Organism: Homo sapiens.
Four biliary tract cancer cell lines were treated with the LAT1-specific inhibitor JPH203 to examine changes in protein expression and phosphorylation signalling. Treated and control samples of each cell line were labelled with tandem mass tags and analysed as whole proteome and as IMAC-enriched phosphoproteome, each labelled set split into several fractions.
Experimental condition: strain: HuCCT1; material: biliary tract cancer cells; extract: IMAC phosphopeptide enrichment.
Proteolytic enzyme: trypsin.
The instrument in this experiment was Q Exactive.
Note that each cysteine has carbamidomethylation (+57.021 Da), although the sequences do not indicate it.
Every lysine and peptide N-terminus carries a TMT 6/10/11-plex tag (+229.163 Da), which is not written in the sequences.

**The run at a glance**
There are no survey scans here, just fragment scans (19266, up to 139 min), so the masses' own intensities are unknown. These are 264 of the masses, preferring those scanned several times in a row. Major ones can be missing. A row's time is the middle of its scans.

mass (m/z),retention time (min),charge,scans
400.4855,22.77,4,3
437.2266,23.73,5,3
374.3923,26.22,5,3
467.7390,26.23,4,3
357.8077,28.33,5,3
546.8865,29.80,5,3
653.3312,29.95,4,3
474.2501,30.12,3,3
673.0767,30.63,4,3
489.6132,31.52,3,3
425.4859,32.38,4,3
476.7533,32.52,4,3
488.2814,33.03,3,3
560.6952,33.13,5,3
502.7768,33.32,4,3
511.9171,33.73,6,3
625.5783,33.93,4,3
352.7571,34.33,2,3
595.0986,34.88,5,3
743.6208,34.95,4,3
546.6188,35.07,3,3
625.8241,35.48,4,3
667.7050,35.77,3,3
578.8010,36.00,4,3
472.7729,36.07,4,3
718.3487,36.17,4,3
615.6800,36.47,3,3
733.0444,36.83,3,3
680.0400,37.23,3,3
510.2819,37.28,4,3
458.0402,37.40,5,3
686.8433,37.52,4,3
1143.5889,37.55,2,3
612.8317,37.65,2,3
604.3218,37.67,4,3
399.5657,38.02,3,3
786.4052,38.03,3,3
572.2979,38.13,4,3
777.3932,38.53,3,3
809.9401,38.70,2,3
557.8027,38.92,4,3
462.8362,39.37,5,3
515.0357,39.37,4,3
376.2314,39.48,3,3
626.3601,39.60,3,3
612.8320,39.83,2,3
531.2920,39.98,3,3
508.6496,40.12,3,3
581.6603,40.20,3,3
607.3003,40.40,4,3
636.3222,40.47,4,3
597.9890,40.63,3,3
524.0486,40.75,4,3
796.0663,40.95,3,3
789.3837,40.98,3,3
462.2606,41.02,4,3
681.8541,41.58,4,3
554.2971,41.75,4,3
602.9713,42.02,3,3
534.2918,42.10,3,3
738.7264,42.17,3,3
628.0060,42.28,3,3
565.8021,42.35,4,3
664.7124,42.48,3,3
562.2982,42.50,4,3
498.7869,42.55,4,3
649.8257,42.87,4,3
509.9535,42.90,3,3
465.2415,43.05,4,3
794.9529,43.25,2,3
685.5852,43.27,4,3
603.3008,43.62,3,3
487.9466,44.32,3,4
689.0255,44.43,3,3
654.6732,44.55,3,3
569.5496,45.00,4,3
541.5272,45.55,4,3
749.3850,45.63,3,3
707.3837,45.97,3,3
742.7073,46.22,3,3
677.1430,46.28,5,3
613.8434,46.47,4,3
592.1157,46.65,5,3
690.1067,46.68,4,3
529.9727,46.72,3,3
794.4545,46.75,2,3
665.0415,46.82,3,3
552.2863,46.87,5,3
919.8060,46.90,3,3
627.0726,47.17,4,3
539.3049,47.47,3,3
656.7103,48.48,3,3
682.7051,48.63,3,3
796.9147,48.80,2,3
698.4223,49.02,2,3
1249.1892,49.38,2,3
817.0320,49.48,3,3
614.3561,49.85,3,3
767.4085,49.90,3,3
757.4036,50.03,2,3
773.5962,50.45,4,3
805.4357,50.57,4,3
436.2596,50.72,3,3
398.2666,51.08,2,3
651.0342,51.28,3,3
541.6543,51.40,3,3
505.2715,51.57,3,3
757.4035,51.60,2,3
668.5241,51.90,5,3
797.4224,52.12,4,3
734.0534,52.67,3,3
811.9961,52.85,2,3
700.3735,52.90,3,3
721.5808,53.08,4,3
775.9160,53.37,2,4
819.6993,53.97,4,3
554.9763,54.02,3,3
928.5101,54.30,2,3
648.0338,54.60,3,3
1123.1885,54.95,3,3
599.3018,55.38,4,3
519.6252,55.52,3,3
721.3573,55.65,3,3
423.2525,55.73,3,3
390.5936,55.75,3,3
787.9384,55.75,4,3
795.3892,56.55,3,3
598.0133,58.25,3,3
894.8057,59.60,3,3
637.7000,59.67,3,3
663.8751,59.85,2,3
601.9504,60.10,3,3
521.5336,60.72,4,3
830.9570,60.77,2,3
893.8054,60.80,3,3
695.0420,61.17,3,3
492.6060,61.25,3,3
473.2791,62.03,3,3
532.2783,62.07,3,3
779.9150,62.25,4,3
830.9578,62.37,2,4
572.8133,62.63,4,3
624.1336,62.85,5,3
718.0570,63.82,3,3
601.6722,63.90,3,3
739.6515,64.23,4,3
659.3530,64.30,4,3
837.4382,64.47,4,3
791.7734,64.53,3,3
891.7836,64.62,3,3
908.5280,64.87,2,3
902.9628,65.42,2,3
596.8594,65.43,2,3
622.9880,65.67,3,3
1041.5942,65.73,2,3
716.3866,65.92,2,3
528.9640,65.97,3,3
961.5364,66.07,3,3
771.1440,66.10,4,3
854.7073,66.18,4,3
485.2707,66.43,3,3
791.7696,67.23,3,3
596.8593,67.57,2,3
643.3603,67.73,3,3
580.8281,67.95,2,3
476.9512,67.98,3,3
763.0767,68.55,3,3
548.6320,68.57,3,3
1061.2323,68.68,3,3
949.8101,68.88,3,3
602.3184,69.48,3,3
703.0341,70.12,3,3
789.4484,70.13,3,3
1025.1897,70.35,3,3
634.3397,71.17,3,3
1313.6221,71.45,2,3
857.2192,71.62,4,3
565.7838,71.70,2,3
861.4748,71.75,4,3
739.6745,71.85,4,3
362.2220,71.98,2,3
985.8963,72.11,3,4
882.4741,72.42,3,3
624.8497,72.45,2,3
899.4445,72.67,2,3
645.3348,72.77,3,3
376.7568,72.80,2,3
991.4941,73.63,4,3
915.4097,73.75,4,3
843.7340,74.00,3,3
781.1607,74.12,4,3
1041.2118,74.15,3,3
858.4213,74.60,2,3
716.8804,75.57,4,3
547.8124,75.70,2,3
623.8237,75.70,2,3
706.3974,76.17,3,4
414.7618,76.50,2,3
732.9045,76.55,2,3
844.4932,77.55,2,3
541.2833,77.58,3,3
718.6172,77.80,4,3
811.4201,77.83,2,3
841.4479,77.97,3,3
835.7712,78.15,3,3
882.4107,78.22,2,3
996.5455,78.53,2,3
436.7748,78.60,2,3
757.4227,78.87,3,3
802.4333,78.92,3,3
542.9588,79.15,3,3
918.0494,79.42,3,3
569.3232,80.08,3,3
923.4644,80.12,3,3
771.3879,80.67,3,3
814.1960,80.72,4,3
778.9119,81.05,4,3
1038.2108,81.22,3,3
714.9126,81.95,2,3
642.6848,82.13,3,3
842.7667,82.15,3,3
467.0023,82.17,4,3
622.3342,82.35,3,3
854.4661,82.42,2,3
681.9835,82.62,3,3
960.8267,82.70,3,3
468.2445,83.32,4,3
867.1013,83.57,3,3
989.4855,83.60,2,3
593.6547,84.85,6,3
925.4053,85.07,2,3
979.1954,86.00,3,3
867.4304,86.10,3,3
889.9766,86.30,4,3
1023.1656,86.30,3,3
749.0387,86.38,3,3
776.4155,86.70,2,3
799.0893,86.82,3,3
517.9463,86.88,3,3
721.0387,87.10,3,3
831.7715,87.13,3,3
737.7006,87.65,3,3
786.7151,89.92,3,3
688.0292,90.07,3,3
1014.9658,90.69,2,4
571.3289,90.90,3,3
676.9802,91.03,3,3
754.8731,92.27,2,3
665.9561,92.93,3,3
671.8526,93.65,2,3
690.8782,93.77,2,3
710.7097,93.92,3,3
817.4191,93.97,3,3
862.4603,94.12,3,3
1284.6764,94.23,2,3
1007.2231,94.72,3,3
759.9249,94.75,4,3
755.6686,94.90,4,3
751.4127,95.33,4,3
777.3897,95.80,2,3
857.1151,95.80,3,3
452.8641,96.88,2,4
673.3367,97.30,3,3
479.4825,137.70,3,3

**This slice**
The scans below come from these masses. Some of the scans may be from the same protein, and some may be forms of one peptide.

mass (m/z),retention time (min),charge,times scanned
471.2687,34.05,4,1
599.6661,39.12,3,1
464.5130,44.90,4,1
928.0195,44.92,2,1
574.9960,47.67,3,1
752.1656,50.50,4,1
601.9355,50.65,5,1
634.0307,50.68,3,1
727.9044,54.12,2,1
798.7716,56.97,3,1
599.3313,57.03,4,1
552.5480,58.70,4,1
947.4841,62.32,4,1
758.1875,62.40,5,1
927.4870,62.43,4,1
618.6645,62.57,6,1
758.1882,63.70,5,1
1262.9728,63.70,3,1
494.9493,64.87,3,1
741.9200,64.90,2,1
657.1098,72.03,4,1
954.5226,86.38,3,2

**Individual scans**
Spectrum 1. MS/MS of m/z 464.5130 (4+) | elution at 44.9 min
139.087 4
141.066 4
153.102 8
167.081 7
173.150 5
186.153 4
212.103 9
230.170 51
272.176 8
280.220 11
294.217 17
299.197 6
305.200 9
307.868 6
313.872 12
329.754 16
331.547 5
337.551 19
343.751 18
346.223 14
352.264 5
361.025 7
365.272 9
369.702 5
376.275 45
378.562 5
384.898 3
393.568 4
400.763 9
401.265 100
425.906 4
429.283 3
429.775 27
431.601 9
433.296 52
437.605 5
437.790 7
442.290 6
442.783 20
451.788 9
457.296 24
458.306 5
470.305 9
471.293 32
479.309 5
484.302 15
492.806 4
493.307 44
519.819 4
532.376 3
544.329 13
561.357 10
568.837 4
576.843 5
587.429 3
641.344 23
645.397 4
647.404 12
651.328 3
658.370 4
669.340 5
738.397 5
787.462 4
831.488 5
Marked peaks: 376.275 (y1); 433.296 (y2); 561.357 (y3); 587.429 (b1); 294.217 (b1++); 343.751 (b2++); 401.265 (b3++); 451.788 (b4++); 544.329 (y3-NH3); 658.370 (y4-NH3); 442.783 (b4-H2O++); 493.307 (b5-H3PO4++); 212.103 (int. PN); 230.170 (tag ion)
Best candidate: KVDTT[Phospho]PNQGK
Confidence in the match: 0.70
Lower-ranked matches: KVDT[Phospho]TPNQGK, 0.30
From: Ribosome-binding protein 1 (RRBP1, Q9P2E9)

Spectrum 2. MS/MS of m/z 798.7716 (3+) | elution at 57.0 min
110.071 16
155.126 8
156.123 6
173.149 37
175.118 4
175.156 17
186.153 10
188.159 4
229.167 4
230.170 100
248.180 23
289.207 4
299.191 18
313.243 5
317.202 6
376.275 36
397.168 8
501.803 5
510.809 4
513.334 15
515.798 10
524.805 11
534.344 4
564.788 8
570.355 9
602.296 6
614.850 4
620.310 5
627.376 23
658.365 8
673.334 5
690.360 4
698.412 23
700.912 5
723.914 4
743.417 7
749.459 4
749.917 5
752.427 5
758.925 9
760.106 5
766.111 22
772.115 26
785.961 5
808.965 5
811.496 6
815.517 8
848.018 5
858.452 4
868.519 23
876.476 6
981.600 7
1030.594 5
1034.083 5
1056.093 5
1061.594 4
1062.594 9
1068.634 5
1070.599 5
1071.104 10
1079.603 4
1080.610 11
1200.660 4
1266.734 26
Marked peaks: 376.275 (y1); 513.334 (y2); 570.355 (y3); 627.376 (y4); 698.412 (y5); 811.496 (y6); 868.519 (y7); 981.600 (y8); 1068.634 (y9); 1266.734 (y11); 848.018 (y13++); 397.168 (b1); 564.788 (b6++); 602.296 (b4-H3PO4); 673.334 (b5-H3PO4); 1030.594 (b6-H3PO4); 515.798 (b6-H3PO4++); 614.850 (b8-H3PO4++); 658.365 (b9-H3PO4++); 743.417 (b11-H3PO4++); 766.111 (precursor-H3PO4+++); 110.071 (immonium H); 230.170 (tag ion)
Best candidate: S[Phospho]SSEAKPTSLGLAGGHK
Confidence in the match: 0.70
Lower-ranked matches: SS[Phospho]SEAKPTSLGLAGGHK, 0.15; SSS[Phospho]EAKPTSLGLAGGHK, 0.15
From: Protein capicua homolog (CIC, Q96RK0)

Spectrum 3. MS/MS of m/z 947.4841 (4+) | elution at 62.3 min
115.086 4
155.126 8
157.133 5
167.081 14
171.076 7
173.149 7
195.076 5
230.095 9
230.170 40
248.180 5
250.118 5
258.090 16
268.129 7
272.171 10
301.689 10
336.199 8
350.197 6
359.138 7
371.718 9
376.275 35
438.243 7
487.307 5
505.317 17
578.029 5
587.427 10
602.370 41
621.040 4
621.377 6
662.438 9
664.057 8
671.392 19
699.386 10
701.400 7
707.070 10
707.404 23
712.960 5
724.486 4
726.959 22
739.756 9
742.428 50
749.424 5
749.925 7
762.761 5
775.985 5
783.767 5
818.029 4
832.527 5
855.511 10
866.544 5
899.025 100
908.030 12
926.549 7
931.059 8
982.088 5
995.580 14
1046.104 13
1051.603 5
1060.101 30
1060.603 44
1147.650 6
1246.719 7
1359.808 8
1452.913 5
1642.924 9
Marked peaks: 376.275 (y1); 505.317 (y2); 602.370 (y3); 301.689 (y3++); 587.427 (b1); 724.486 (b2); 662.438 (b5++); 1452.913 (b6); 726.959 (b6++); 487.307 (y2-H2O); 671.392 (y4-H3PO4); 336.199 (y4-H3PO4++); 742.428 (y5-H3PO4); 371.718 (y5-H3PO4++); 855.511 (y6-H3PO4); 926.549 (y7-H3PO4); 866.544 (b9-H3PO4++); 931.059 (b10-H3PO4++); 995.580 (b11-H3PO4++); 1060.101 (b12-H3PO4++); 359.138 (int. PCT); 230.170 (tag ion); 1060.603 (b12-H3PO4++ iso1)
Best candidate: KHIKEEPLS[Phospho]EEEPCTSTAIAS[Phospho]PEK
Confidence in the match: 0.99
Lower-ranked matches: none
From: Nucleolar protein 58 (NOP58, Q9Y2X3)

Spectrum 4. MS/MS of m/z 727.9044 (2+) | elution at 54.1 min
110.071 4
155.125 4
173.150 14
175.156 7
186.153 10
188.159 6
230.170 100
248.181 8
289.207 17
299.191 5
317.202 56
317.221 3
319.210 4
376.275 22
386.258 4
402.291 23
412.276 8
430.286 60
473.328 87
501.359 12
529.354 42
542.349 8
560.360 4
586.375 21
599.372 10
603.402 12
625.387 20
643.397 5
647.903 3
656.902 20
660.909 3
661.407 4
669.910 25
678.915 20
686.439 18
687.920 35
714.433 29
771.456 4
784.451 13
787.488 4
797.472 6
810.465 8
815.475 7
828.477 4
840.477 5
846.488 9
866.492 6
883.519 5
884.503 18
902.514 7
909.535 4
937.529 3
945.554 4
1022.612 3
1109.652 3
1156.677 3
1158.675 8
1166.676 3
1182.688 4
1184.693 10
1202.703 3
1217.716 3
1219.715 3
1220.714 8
Marked peaks: 376.275 (y1); 473.328 (y2); 317.202 (b1); 430.286 (b2); 529.354 (b3); 586.375 (b4); 714.433 (b5); 815.475 (b6); 542.349 (y3-H3PO4); 643.397 (y4-H3PO4); 771.456 (y5-H3PO4); 828.477 (y6-H3PO4); 412.276 (b2-H2O); 797.472 (b6-H2O); 884.503 (b7-H3PO4); 289.207 (a1); 402.291 (a2); 501.359 (a3); 686.439 (a5); 787.488 (a6); 678.915 (precursor-H3PO4++); 230.170 (tag ion)
Best candidate: SLVGQTS[Phospho]PK
Confidence in the match: 0.80
Lower-ranked matches: SLVGQT[Phospho]SPK, 0.15
From: Nucleolar protein 58 (NOP58, Q9Y2X3)

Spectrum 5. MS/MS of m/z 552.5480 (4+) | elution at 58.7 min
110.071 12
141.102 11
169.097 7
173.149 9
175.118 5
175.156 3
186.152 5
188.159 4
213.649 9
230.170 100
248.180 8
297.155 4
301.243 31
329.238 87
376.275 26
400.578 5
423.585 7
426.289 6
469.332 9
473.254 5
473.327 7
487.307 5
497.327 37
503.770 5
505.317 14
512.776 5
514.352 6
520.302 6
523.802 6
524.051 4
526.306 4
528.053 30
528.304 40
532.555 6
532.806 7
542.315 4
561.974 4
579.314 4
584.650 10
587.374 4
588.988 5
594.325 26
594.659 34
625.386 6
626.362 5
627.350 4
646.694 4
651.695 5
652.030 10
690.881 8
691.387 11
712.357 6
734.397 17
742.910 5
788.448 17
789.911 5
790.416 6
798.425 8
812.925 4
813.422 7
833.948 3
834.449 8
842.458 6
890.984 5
Marked peaks: 376.275 (y1); 505.317 (y2); 788.448 (y4); 400.578 (y7+++); 329.238 (b1); 426.289 (b2); 497.327 (b3); 625.386 (b4); 487.307 (y2-H2O); 542.315 (y6-NH3++); 742.910 (y10-H3PO4++); 842.458 (y12-H3PO4++); 890.984 (y13-H3PO4++); 301.243 (a1); 469.332 (a3); 528.053 (precursor-H3PO4++++); 297.155 (int. PAQ); 230.170 (tag ion); 528.304 (precursor-H3PO4++++ iso1)
Best candidate: VPAQS[Phospho]ESVRRPWEK
Confidence in the match: 0.60
Lower-ranked matches: VPAQSES[Phospho]VRRPWEK, 0.40
From: Vasodilator-stimulated phosphoprotein (VASP, P50552)

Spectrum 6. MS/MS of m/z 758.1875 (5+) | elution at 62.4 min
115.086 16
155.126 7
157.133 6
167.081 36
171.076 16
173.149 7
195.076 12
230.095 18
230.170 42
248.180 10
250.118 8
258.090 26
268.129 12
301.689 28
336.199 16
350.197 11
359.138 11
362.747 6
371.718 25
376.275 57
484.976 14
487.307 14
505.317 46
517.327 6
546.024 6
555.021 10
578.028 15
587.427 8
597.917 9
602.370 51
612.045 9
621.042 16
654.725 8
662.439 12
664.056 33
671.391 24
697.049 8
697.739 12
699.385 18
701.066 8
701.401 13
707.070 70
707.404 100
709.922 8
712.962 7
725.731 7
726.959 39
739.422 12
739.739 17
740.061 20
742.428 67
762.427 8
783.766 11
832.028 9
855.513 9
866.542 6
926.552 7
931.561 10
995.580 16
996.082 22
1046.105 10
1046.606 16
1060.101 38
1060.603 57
The same neutral mass as scan 3, in a different charge state and at about the same time. The peaks in common include scan 3's b1, b5++, b6++, y1, y2, y3 and y3++.
Marked peaks: 376.275 (y1); 505.317 (y2); 602.370 (y3); 301.689 (y3++); 587.427 (b1); 362.747 (b2++); 597.917 (b4++); 662.439 (b5++); 726.959 (b6++); 484.976 (b6+++); 517.327 (b7+++); 832.028 (b8++); 555.021 (b8+++); 487.307 (y2-H2O); 671.391 (y4-H3PO4); 336.199 (y4-H3PO4++); 742.428 (y5-H3PO4); 371.718 (y5-H3PO4++); 855.513 (y6-H3PO4); 926.552 (y7-H3PO4); 866.542 (b9-H3PO4++); 995.580 (b11-H3PO4++); 1060.101 (b12-H3PO4++); 230.095 (int. PC-CO); 258.090 (int. PC); 359.138 (int. PCT); 230.170 (tag ion); 996.082 (b11-H3PO4++ iso1); 1060.603 (b12-H3PO4++ iso1)
Best candidate: KHIKEEPLS[Phospho]EEEPCTSTAIAS[Phospho]PEK
Confidence in the match: 0.98
Lower-ranked matches: none
From: Nucleolar protein 58 (NOP58, Q9Y2X3)

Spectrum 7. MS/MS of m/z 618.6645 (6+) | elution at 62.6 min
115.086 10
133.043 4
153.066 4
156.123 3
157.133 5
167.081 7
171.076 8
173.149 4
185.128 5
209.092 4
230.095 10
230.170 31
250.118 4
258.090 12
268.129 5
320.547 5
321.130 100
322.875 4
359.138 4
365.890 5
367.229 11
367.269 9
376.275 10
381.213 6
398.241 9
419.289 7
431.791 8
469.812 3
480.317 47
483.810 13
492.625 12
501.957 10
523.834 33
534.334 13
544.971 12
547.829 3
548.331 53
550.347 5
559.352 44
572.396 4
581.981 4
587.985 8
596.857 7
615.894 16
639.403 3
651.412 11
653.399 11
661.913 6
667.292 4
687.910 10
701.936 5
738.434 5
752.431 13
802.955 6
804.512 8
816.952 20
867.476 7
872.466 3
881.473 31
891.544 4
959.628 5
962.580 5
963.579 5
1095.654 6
Marked peaks: 376.275 (y1); 367.269 (y2++); 431.791 (y3++); 959.628 (y4); 320.547 (y4+++); 523.834 (y5++); 559.352 (y6++); 615.894 (y7++); 651.412 (y8++); 701.936 (y9++); 367.229 (b1); 480.317 (b2); 419.289 (b3++); 483.810 (b4++); 322.875 (b4+++); 1095.654 (b5); 548.331 (b5++); 365.890 (b5+++); 596.857 (b6++); 398.241 (b6+++); 653.399 (b7++); 550.347 (y6-H2O++); 867.476 (y12-NH3++); 687.910 (b8-H3PO4++); 752.431 (b9-H3PO4++); 816.952 (b10-H3PO4++); 881.473 (b11-H3PO4++); 157.133 (int. AI-CO); 185.128 (int. AI); 230.095 (int. PC-CO); 258.090 (int. PC); 359.138 (int. PCT); 133.043 (immonium C(cam)); 230.170 (tag ion)
Best candidate: HIKEEPLS[Phospho]EEEPCTSTAIASPEKK
Confidence in the match: 0.99
Lower-ranked matches: none
From: Nucleolar protein 58 (NOP58, Q9Y2X3)

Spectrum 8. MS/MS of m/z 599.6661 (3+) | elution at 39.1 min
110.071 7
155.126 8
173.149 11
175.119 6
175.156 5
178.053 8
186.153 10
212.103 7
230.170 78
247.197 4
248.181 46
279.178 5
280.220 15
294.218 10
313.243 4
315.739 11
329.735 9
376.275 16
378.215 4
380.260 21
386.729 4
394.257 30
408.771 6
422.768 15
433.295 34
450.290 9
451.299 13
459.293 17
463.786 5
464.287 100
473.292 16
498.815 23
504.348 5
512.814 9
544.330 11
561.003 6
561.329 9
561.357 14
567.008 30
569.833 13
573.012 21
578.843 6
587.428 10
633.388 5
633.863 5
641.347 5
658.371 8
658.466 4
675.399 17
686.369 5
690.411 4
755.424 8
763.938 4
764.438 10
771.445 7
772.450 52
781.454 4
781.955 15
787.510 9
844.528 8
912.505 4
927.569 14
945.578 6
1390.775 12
Marked peaks: 376.275 (y1); 433.295 (y2); 561.357 (y3); 675.399 (y4); 772.450 (y5); 386.729 (y5++); 587.428 (b1); 294.218 (b1++); 658.466 (b2); 329.735 (b2++); 787.510 (b3); 394.257 (b3++); 844.528 (b4); 422.768 (b4++); 544.330 (y3-NH3); 658.371 (y4-NH3); 755.424 (y5-NH3); 378.215 (y5-NH3++); 912.505 (y7-H3PO4); 927.569 (b5-H3PO4); 464.287 (b5-H3PO4++); 512.814 (b6-H3PO4++); 569.833 (b7-H3PO4++); 633.863 (b8-H3PO4++); 567.008 (precursor-H3PO4+++); 212.103 (int. PN); 230.170 (tag ion)
Best candidate: KAEGT[Phospho]PNQGK
Confidence in the match: 0.99
Lower-ranked matches: none
From: Ribosome-binding protein 1 (RRBP1, Q9P2E9)

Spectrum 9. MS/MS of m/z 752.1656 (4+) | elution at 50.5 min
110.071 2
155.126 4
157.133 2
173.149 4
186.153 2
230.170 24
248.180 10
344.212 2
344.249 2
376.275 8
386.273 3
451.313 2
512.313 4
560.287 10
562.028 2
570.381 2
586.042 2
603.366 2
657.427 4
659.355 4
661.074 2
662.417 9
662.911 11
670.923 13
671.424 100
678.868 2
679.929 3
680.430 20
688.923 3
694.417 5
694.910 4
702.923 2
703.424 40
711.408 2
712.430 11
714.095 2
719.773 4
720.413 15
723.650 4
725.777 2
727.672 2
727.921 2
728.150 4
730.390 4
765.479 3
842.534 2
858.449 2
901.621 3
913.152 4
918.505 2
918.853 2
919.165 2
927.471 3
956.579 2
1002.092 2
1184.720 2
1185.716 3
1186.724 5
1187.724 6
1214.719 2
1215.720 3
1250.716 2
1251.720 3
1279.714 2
Marked peaks: 376.275 (y1); 901.621 (y4); 451.313 (y4++); 842.534 (y9++); 562.028 (y9+++); 661.074 (y12+++); 344.212 (b1); 560.287 (b3); 659.355 (b4); 730.390 (b5); 858.449 (b6); 927.471 (b7-H3PO4); 727.672 (precursor-H3PO4++++); 230.170 (tag ion); 727.921 (precursor-H3PO4++++ iso1)
Best candidate: NTDVAQS[Phospho]PEAPKQEAPAKK
Confidence in the match: 0.90
Lower-ranked matches: none
From: Ribosome-binding protein 1 (RRBP1, Q9P2E9)

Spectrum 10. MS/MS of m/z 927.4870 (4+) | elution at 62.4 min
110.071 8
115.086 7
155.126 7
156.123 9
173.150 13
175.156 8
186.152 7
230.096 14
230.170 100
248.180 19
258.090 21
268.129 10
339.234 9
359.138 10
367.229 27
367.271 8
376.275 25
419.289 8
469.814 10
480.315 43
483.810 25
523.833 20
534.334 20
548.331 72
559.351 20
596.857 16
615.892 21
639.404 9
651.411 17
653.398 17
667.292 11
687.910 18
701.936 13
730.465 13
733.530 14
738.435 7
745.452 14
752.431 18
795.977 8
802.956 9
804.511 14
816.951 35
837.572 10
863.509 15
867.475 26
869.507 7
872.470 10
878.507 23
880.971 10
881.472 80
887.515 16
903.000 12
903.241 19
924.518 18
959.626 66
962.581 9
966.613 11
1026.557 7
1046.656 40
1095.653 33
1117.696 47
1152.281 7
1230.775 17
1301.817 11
Same neutral mass as scan 7, in a different charge state and at about the same time. Shared peaks include that scan's y1, y2++, y4, y5++, y6++, y7++, y8++ and y9++.
Marked peaks: 376.275 (y1); 733.530 (y2); 367.271 (y2++); 959.626 (y4); 1046.656 (y5); 523.833 (y5++); 1117.696 (y6); 559.351 (y6++); 1230.775 (y7); 615.892 (y7++); 1301.817 (y8); 651.411 (y8++); 701.936 (y9++); 745.452 (y10++); 795.977 (y11++); 924.518 (y13++); 367.229 (b1); 480.315 (b2); 837.572 (b3); 419.289 (b3++); 966.613 (b4); 483.810 (b4++); 1095.653 (b5); 548.331 (b5++); 596.857 (b6++); 653.398 (b7++); 867.475 (y12-NH3++); 687.910 (b8-H3PO4++); 752.431 (b9-H3PO4++); 816.951 (b10-H3PO4++); 881.472 (b11-H3PO4++); 339.234 (a1); 903.000 (precursor-H3PO4++++); 230.096 (int. PC-CO); 258.090 (int. PC); 359.138 (int. PCT); 110.071 (immonium H); 230.170 (tag ion)
Best candidate: HIKEEPLS[Phospho]EEEPCTSTAIASPEKK
Confidence in the match: 0.99
Lower-ranked matches: none
From: Nucleolar protein 58 (NOP58, Q9Y2X3)

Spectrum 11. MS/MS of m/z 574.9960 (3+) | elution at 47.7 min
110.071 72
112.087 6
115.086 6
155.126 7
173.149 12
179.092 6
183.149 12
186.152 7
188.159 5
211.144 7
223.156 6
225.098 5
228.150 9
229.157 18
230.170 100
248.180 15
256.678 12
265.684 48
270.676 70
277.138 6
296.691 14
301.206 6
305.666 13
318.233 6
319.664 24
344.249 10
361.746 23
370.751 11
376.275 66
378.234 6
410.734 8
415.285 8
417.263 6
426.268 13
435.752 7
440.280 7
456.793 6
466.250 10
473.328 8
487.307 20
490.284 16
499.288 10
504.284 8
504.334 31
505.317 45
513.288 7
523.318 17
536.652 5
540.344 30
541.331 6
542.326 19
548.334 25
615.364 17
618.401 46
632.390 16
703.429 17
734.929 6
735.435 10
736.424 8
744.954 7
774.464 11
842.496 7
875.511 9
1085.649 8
Marked peaks: 376.275 (y1); 504.334 (y2); 632.390 (y3); 703.429 (y4); 774.464 (y5); 875.511 (y6); 1085.649 (y8); 301.206 (b1); 229.157 (b2++); 319.664 (b3++); 487.307 (y2-NH3); 615.364 (y3-NH3); 440.280 (b2-NH3); 540.344 (b3-H3PO4); 270.676 (b3-H3PO4++); 426.268 (b6-H3PO4++); 466.250 (b6-H2O++); 112.087 (immonium R-NH3); 230.170 (tag ion)
Best candidate: ART[Phospho]PLTAAQQK
Confidence in the match: 0.99
Lower-ranked matches: none
From: Protein capicua homolog (CIC, Q96RK0)

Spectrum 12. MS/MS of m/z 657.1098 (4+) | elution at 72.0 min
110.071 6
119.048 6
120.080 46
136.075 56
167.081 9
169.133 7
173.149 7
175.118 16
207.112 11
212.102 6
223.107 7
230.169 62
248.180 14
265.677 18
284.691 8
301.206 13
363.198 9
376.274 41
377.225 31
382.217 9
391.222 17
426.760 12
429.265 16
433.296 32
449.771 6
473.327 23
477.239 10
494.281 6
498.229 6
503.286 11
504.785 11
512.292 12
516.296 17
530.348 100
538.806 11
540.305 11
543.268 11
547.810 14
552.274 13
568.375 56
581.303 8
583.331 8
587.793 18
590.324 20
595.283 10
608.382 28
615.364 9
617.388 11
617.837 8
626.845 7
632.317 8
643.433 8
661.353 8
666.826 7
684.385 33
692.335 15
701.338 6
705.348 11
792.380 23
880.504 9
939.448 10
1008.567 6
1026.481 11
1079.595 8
Marked peaks: 376.274 (y1); 433.296 (y2); 530.348 (y3); 265.677 (y3++); 643.433 (y4); 301.206 (b1); 429.265 (b2); 516.296 (b3); 615.364 (b4); 684.385 (b5-H3PO4); 880.504 (b7-H3PO4); 1008.567 (b8-H3PO4); 1079.595 (b9-H3PO4); 212.102 (int. PGG); 498.229 (int. PGGSAQ); 590.324 (int. PVQAPP); 230.169 (tag ion)
Best candidate: AQSVS[Phospho]PVQAPPPGGSAQLLPGK picked at isotope +1
Confidence in the match: 0.98
Lower-ranked matches: none
From: Protein capicua homolog (CIC, Q96RK0)

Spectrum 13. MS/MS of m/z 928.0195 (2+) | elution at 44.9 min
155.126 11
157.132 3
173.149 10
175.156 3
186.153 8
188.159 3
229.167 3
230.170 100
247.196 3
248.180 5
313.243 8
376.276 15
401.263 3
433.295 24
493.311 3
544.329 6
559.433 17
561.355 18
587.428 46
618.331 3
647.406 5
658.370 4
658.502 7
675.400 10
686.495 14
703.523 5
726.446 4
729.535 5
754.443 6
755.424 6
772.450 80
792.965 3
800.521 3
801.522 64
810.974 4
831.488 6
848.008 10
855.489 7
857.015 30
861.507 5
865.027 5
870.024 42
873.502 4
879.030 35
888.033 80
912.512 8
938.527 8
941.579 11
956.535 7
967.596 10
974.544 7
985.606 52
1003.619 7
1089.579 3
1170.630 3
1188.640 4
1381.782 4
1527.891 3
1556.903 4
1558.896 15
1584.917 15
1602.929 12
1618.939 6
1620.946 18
Marked peaks: 376.276 (y1); 433.295 (y2); 561.355 (y3); 675.400 (y4); 772.450 (y5); 587.428 (b1); 686.495 (b2); 801.522 (b3); 544.329 (y3-NH3); 658.370 (y4-NH3); 755.424 (y5-NH3); 855.489 (y6-H3PO4); 956.535 (y7-H3PO4); 1170.630 (y9-H3PO4); 985.606 (b5-H3PO4); 493.311 (b5-H3PO4++); 1381.782 (b9-H3PO4); 559.433 (a1); 658.502 (a2); 879.030 (precursor-H3PO4++); 230.170 (tag ion)
Best candidate: KVDTT[Phospho]PNQGK
Confidence in the match: 0.70
Lower-ranked matches: KVDT[Phospho]TPNQGK, 0.25
From: Ribosome-binding protein 1 (RRBP1, Q9P2E9)

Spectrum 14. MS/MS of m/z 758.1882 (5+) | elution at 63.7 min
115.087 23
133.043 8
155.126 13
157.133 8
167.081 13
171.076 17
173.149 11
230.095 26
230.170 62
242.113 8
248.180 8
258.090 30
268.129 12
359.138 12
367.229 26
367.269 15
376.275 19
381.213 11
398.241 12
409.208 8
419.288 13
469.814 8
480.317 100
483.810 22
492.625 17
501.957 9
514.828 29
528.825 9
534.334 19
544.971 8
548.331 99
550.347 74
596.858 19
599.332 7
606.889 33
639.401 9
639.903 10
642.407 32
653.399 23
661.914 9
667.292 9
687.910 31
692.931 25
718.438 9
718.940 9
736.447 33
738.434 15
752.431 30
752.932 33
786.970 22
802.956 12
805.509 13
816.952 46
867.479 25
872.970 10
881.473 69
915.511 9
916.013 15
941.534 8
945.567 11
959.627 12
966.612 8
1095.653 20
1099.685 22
Compared with scan 7, this peptide measures about 79.96 Da heavier. Shared peaks include that scan's b5, b5++, b6++, b6+++, b7++, y1, y2++ and y4. Moved by the same mass, divided by the ion's charge: that scan's y6++ to 599.332.
Marked peaks: 376.275 (y1); 367.269 (y2++); 959.627 (y4); 599.332 (y6++); 367.229 (b1); 480.317 (b2); 419.288 (b3++); 966.612 (b4); 483.810 (b4++); 1095.653 (b5); 548.331 (b5++); 596.858 (b6++); 398.241 (b6+++); 653.399 (b7++); 514.828 (y5-H3PO4++); 1099.685 (y6-H3PO4); 550.347 (y6-H3PO4++); 606.889 (y7-H3PO4++); 642.407 (y8-H3PO4++); 692.931 (y9-H3PO4++); 736.447 (y10-H3PO4++); 786.970 (y11-H3PO4++); 915.511 (y13-H3PO4++); 687.910 (b8-H3PO4++); 752.431 (b9-H3PO4++); 816.952 (b10-H3PO4++); 881.473 (b11-H3PO4++); 230.095 (int. PC-CO); 258.090 (int. PC); 359.138 (int. PCT); 133.043 (immonium C(cam)); 230.170 (tag ion); 752.932 (b9-H3PO4++ iso1); 916.013 (y13-H3PO4++ iso1)
Best candidate: HIKEEPLS[Phospho]EEEPCTSTAIAS[Phospho]PEKK
Confidence in the match: 0.99
Lower-ranked matches: none
From: Nucleolar protein 58 (NOP58, Q9Y2X3)

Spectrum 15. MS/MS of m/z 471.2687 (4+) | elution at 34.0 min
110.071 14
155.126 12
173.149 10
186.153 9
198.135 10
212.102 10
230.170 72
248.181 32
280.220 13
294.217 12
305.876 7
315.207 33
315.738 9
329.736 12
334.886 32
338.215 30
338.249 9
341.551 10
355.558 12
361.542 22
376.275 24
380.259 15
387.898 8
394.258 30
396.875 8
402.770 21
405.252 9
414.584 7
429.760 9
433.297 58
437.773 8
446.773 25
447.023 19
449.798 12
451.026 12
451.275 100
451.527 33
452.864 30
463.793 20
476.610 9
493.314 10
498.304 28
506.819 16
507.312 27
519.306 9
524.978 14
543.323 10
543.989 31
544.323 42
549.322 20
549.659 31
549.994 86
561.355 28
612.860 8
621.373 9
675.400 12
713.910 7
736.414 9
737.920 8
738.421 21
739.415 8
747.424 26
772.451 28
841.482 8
Marked peaks: 376.275 (y1); 433.297 (y2); 561.355 (y3); 675.400 (y4); 772.451 (y5); 294.217 (b1++); 329.736 (b2++); 394.258 (b3++); 315.207 (b4+++); 544.323 (y3-NH3); 463.793 (b4-NH3++); 506.819 (b5-H3PO4++); 446.773 (precursor-H3PO4++++); 230.170 (tag ion); 447.023 (precursor-H3PO4++++ iso1)
Best candidate: KAERS[Phospho]PNQGK
Confidence in the match: 0.99
Lower-ranked matches: none
From: Ribosome-binding protein 1 (RRBP1, Q9P2E9)

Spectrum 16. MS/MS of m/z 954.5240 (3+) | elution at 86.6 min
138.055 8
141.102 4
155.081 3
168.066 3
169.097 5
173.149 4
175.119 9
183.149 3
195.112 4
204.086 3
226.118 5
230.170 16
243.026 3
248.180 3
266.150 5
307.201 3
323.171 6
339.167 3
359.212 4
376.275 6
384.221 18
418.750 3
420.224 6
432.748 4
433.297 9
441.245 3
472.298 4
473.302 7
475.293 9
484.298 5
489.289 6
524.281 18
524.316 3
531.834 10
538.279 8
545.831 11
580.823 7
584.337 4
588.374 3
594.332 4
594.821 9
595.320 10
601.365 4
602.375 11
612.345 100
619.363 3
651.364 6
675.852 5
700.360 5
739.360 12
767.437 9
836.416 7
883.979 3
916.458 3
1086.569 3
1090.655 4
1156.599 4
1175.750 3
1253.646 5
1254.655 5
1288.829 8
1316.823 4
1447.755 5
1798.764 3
Marked peaks: 175.119 (y1); 612.345 (y6); 1156.599 (y12); 1253.646 (y13); 675.852 (y14++); 1447.755 (y15); 473.302 (b2); 601.365 (b3); 538.279 (b7++); 594.821 (b8++); 651.364 (b9++); 441.245 (y4-NH3); 594.332 (y6-H2O); 595.320 (y6-NH3); 584.337 (b3-NH3); 767.437 (b5-H3PO4); 384.221 (b5-H3PO4++); 432.748 (b6-H3PO4++); 489.289 (b7-H3PO4++); 1090.655 (b8-H3PO4); 545.831 (b8-H3PO4++); 602.375 (b9-H3PO4++); 1316.823 (b10-H3PO4); 141.102 (int. PA-CO); 155.081 (int. PG); 169.097 (int. PA); 195.112 (int. PP); 226.118 (int. QP); 266.150 (int. PPA); 323.171 (int. PPAG); 339.167 (int. PGPS); 420.224 (int. PPPAG); 230.170 (tag ion); 1254.655 (y13 iso1)
Best candidate: SRQPS[Phospho]PLLLLPPPAGLTSDPGPSVR
Confidence in the match: 0.99
Lower-ranked matches: none
From: Protein capicua homolog (CIC, Q96RK0)

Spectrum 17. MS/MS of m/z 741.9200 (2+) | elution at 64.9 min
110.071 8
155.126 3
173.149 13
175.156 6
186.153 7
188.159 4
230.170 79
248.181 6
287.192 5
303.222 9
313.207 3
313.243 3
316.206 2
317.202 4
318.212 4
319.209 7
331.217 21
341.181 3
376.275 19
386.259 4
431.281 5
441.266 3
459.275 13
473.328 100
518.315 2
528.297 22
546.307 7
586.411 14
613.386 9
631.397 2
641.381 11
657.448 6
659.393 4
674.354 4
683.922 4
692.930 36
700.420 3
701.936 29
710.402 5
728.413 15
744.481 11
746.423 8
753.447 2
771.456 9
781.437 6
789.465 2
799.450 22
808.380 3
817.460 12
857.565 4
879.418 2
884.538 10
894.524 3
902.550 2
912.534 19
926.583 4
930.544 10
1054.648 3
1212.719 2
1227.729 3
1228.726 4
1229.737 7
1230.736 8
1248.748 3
Marked peaks: 376.275 (y1); 473.328 (y2); 586.411 (y3); 657.448 (y4); 744.481 (y5); 857.565 (y6); 331.217 (b1); 459.275 (b2); 926.583 (y7-H3PO4); 1054.648 (y8-H3PO4); 441.266 (b2-H2O); 528.297 (b3-H3PO4); 641.381 (b4-H3PO4); 728.413 (b5-H3PO4); 808.380 (b5-H2O); 799.450 (b6-H3PO4); 879.418 (b6-H2O); 912.534 (b7-H3PO4); 303.222 (a1); 431.281 (a2); 692.930 (precursor-H3PO4++); 230.170 (tag ion)
Best candidate: TQS[Phospho]LSALPK
Confidence in the match: 0.95
Lower-ranked matches: none
From: Protein capicua homolog (CIC, Q96RK0)

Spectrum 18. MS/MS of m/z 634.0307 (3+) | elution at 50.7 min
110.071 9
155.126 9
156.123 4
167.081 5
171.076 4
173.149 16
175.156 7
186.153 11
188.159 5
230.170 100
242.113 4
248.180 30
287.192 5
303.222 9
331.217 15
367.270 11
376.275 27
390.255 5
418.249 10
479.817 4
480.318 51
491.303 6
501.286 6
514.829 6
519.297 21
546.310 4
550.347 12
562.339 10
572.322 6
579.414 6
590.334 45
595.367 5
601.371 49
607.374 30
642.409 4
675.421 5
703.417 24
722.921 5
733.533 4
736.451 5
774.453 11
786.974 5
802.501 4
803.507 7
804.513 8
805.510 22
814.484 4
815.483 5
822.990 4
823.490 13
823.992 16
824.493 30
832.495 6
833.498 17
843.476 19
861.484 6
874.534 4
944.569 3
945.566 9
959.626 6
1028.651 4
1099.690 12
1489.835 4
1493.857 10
Relative to scan 10, this peptide measures about 1806.85 Da lighter. The peaks in common include that scan's y1, y2, y2++ and y4.
Marked peaks: 376.275 (y1); 733.533 (y2); 367.270 (y2++); 959.626 (y4); 480.318 (y4++); 331.217 (b1); 418.249 (b2); 519.297 (b3); 590.334 (b4); 703.417 (b5); 774.453 (b6); 1028.651 (y5-H3PO4); 514.829 (y5-H3PO4++); 1099.690 (y6-H3PO4); 550.347 (y6-H3PO4++); 642.409 (y8-H3PO4++); 736.451 (y10-H3PO4++); 501.286 (b3-H2O); 572.322 (b4-H2O); 843.476 (b7-H3PO4); 303.222 (a1); 390.255 (a2); 491.303 (a3); 562.339 (a4); 675.421 (a5); 601.371 (precursor-H3PO4+++); 230.170 (tag ion)
Best candidate: TSTAIAS[Phospho]PEKK
Confidence in the match: 0.99
Lower-ranked matches: none
From: Nucleolar protein 58 (NOP58, Q9Y2X3)

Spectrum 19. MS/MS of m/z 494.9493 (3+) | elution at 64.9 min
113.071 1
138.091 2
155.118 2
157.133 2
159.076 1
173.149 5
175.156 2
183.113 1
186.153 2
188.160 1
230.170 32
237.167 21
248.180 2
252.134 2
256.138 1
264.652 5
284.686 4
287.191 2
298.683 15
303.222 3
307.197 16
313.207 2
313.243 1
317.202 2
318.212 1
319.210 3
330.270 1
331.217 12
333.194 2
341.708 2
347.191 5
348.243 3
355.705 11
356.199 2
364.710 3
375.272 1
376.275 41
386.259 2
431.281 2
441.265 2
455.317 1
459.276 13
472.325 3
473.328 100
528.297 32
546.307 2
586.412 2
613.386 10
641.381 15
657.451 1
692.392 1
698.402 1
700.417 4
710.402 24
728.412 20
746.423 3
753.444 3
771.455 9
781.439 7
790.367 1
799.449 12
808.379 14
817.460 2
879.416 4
Same neutral mass as scan 17, in a different charge state and at about the same time. The peaks in common include scan 17's b1, b2, y1, y2, y3 and y4.
Marked peaks: 376.275 (y1); 473.328 (y2); 237.167 (y2++); 586.412 (y3); 657.451 (y4); 331.217 (b1); 459.276 (b2); 455.317 (y2-H2O); 441.265 (b2-H2O); 528.297 (b3-H3PO4); 641.381 (b4-H3PO4); 728.412 (b5-H3PO4); 808.379 (b5-H2O); 799.449 (b6-H3PO4); 879.416 (b6-H2O); 303.222 (a1); 431.281 (a2); 159.076 (int. SA); 230.170 (tag ion)
Best candidate: TQS[Phospho]LSALPK
Confidence in the match: 0.95
Lower-ranked matches: none
From: Protein capicua homolog (CIC, Q96RK0)

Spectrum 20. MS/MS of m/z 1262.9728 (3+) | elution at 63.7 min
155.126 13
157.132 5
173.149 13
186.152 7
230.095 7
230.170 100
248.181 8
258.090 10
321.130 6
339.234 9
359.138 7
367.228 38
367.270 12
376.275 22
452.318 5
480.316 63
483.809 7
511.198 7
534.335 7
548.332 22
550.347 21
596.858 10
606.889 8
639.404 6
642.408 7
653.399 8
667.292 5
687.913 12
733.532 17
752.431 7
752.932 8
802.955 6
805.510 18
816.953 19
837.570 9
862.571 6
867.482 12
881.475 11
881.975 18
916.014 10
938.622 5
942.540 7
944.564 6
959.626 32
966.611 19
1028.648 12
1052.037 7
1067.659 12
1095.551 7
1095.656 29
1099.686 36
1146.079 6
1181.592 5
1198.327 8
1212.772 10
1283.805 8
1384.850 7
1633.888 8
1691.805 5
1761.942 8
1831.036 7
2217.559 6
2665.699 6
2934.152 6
The same neutral mass as scan 14, at another charge and at about the same time. The peaks in common include scan 14's b4++, b5, b5++, b6++, b7++, y1, y2++ and y4.
Marked peaks: 376.275 (y1); 733.532 (y2); 367.270 (y2++); 862.571 (y3); 959.626 (y4); 367.228 (b1); 480.316 (b2); 837.570 (b3); 966.611 (b4); 483.809 (b4++); 1095.656 (b5); 548.332 (b5++); 596.858 (b6++); 653.399 (b7++); 1028.648 (y5-H3PO4); 1099.686 (y6-H3PO4); 550.347 (y6-H3PO4++); 1212.772 (y7-H3PO4); 606.889 (y7-H3PO4++); 1283.805 (y8-H3PO4); 642.408 (y8-H3PO4++); 1384.850 (y9-H3PO4); 687.913 (b8-H3PO4++); 752.431 (b9-H3PO4++); 816.953 (b10-H3PO4++); 1761.942 (b11-H3PO4); 881.475 (b11-H3PO4++); 339.234 (a1); 452.318 (a2); 938.622 (a4); 1067.659 (a5); 230.095 (int. PC-CO); 258.090 (int. PC); 359.138 (int. PCT); 230.170 (tag ion); 752.932 (b9-H3PO4++ iso1); 881.975 (b11-H3PO4++ iso1)
Best candidate: HIKEEPLS[Phospho]EEEPCTSTAIAS[Phospho]PEKK
Confidence in the match: 0.99
Lower-ranked matches: none
From: Nucleolar protein 58 (NOP58, Q9Y2X3)

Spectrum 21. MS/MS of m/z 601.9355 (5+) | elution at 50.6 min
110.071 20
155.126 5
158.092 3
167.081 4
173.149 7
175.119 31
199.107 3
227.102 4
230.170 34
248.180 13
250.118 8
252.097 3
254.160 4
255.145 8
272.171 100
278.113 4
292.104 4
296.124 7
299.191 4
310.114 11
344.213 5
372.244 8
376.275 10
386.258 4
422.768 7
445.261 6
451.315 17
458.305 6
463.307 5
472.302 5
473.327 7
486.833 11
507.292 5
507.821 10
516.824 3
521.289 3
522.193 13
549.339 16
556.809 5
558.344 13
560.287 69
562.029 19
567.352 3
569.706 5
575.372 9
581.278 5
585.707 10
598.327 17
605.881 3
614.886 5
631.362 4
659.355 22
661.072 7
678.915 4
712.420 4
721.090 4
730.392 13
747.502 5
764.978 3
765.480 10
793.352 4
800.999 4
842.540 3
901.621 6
Same neutral mass as scan 9, at another charge and at about the same time. Recurring here: scan 9's b4, b5, y1, y4, y4++, y9++, y9+++ and y12+++.
Marked peaks: 376.275 (y1); 901.621 (y4); 451.315 (y4++); 486.833 (y5++); 842.540 (y9++); 562.029 (y9+++); 585.707 (y10+++); 661.072 (y12+++); 344.213 (b1); 445.261 (b2); 560.287 (b3); 659.355 (b4); 730.392 (b5); 631.362 (a4); 598.327 (precursor-H2O^5); 712.420 (int. PKQE); 230.170 (tag ion)
Best candidate: NTDVAQS[Phospho]PEAPKQEAPAKK
Confidence in the match: 0.99
Lower-ranked matches: none
From: Ribosome-binding protein 1 (RRBP1, Q9P2E9)

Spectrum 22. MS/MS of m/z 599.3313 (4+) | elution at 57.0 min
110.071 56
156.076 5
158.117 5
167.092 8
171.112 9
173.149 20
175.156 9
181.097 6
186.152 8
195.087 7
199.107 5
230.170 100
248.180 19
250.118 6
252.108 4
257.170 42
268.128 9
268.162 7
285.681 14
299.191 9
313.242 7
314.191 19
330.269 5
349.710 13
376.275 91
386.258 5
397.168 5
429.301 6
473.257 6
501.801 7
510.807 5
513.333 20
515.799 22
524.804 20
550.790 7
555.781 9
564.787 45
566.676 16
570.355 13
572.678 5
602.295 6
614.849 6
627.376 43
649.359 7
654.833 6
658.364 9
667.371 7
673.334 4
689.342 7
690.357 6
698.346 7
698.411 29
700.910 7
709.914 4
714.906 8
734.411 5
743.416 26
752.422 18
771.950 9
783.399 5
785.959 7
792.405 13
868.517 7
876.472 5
Marked peaks: 376.275 (y1); 513.333 (y2); 257.170 (y2++); 570.355 (y3); 285.681 (y3++); 627.376 (y4); 314.191 (y4++); 698.411 (y5); 349.710 (y5++); 868.517 (y7); 397.168 (b1); 564.787 (b6++); 792.405 (b11++); 473.257 (b3-H3PO4); 602.295 (b4-H3PO4); 673.334 (b5-H3PO4); 515.799 (b6-H3PO4++); 555.781 (b6-H2O++); 614.849 (b8-H3PO4++); 654.833 (b8-H2O++); 658.364 (b9-H3PO4++); 698.346 (b9-H2O++); 714.906 (b10-H3PO4++); 743.416 (b11-H3PO4++); 783.399 (b11-H2O++); 167.092 (int. GH-CO); 171.112 (int. LG); 181.097 (int. PT-H2O); 195.087 (int. GH); 199.107 (int. PT); 252.108 (int. GGH); 429.301 (int. AK); 110.071 (immonium H); 230.170 (tag ion)
Best candidate: S[Phospho]SSEAKPTSLGLAGGHK
Confidence in the match: 0.90
Lower-ranked matches: none
From: Protein capicua homolog (CIC, Q96RK0)

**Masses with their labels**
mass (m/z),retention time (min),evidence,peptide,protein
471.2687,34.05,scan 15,KAERS[Phospho]PNQGK,RRBP1
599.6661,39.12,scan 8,KAEGT[Phospho]PNQGK,RRBP1
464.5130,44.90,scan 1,KVDTT[Phospho]PNQGK (site uncertain),RRBP1
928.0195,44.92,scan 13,KVDTT[Phospho]PNQGK (site uncertain),RRBP1
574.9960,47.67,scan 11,ART[Phospho]PLTAAQQK,CIC
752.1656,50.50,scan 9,NTDVAQS[Phospho]PEAPKQEAPAKK,RRBP1
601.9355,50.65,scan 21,NTDVAQS[Phospho]PEAPKQEAPAKK,RRBP1
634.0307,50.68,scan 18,TSTAIAS[Phospho]PEKK,NOP58
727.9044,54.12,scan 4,SLVGQTS[Phospho]PK (site uncertain),NOP58
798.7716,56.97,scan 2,S[Phospho]SSEAKPTSLGLAGGHK (site uncertain),CIC
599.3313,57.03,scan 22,S[Phospho]SSEAKPTSLGLAGGHK,CIC
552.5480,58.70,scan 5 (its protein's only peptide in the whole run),VPAQS[Phospho]ESVRRPWEK (site uncertain),VASP (rests on one peptide)
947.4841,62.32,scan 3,KHIKEEPLS[Phospho]EEEPCTSTAIAS[Phospho]PEK,NOP58
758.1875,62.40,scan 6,KHIKEEPLS[Phospho]EEEPCTSTAIAS[Phospho]PEK,NOP58
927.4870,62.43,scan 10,HIKEEPLS[Phospho]EEEPCTSTAIASPEKK,NOP58
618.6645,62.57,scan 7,HIKEEPLS[Phospho]EEEPCTSTAIASPEKK,NOP58
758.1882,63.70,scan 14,HIKEEPLS[Phospho]EEEPCTSTAIAS[Phospho]PEKK,NOP58
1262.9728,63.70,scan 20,HIKEEPLS[Phospho]EEEPCTSTAIAS[Phospho]PEKK,NOP58
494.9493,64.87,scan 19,TQS[Phospho]LSALPK,CIC
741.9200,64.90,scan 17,TQS[Phospho]LSALPK,CIC
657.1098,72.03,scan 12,AQSVS[Phospho]PVQAPPPGGSAQLLPGK picked at isotope +1,CIC
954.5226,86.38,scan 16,SRQPS[Phospho]PLLLLPPPAGLTSDPGPSVR,CIC

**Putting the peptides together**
- Scans 1, 8, 9, 13, 15 and 21: 4 peptides of Ribosome-binding protein 1 (RRBP1, Q9P2E9). These scans cover residues 221-230, 271-280, 529-538 and 609-627 of its 1410 residues.
- Scans 2, 11, 12, 16, 17, 19 and 22: 5 peptides of Protein capicua homolog (CIC, Q96RK0). These scans cover residues 470-480, 776-800, 1080-1088, 1186-1202 and 1809-1830 of its 2517 residues.
- Scans 3, 4, 6, 7, 10, 14, 18 and 20: 4 peptides of Nucleolar protein 58 (NOP58, Q9Y2X3). These scans cover residues 345-353 and 494-518 of its 529 residues.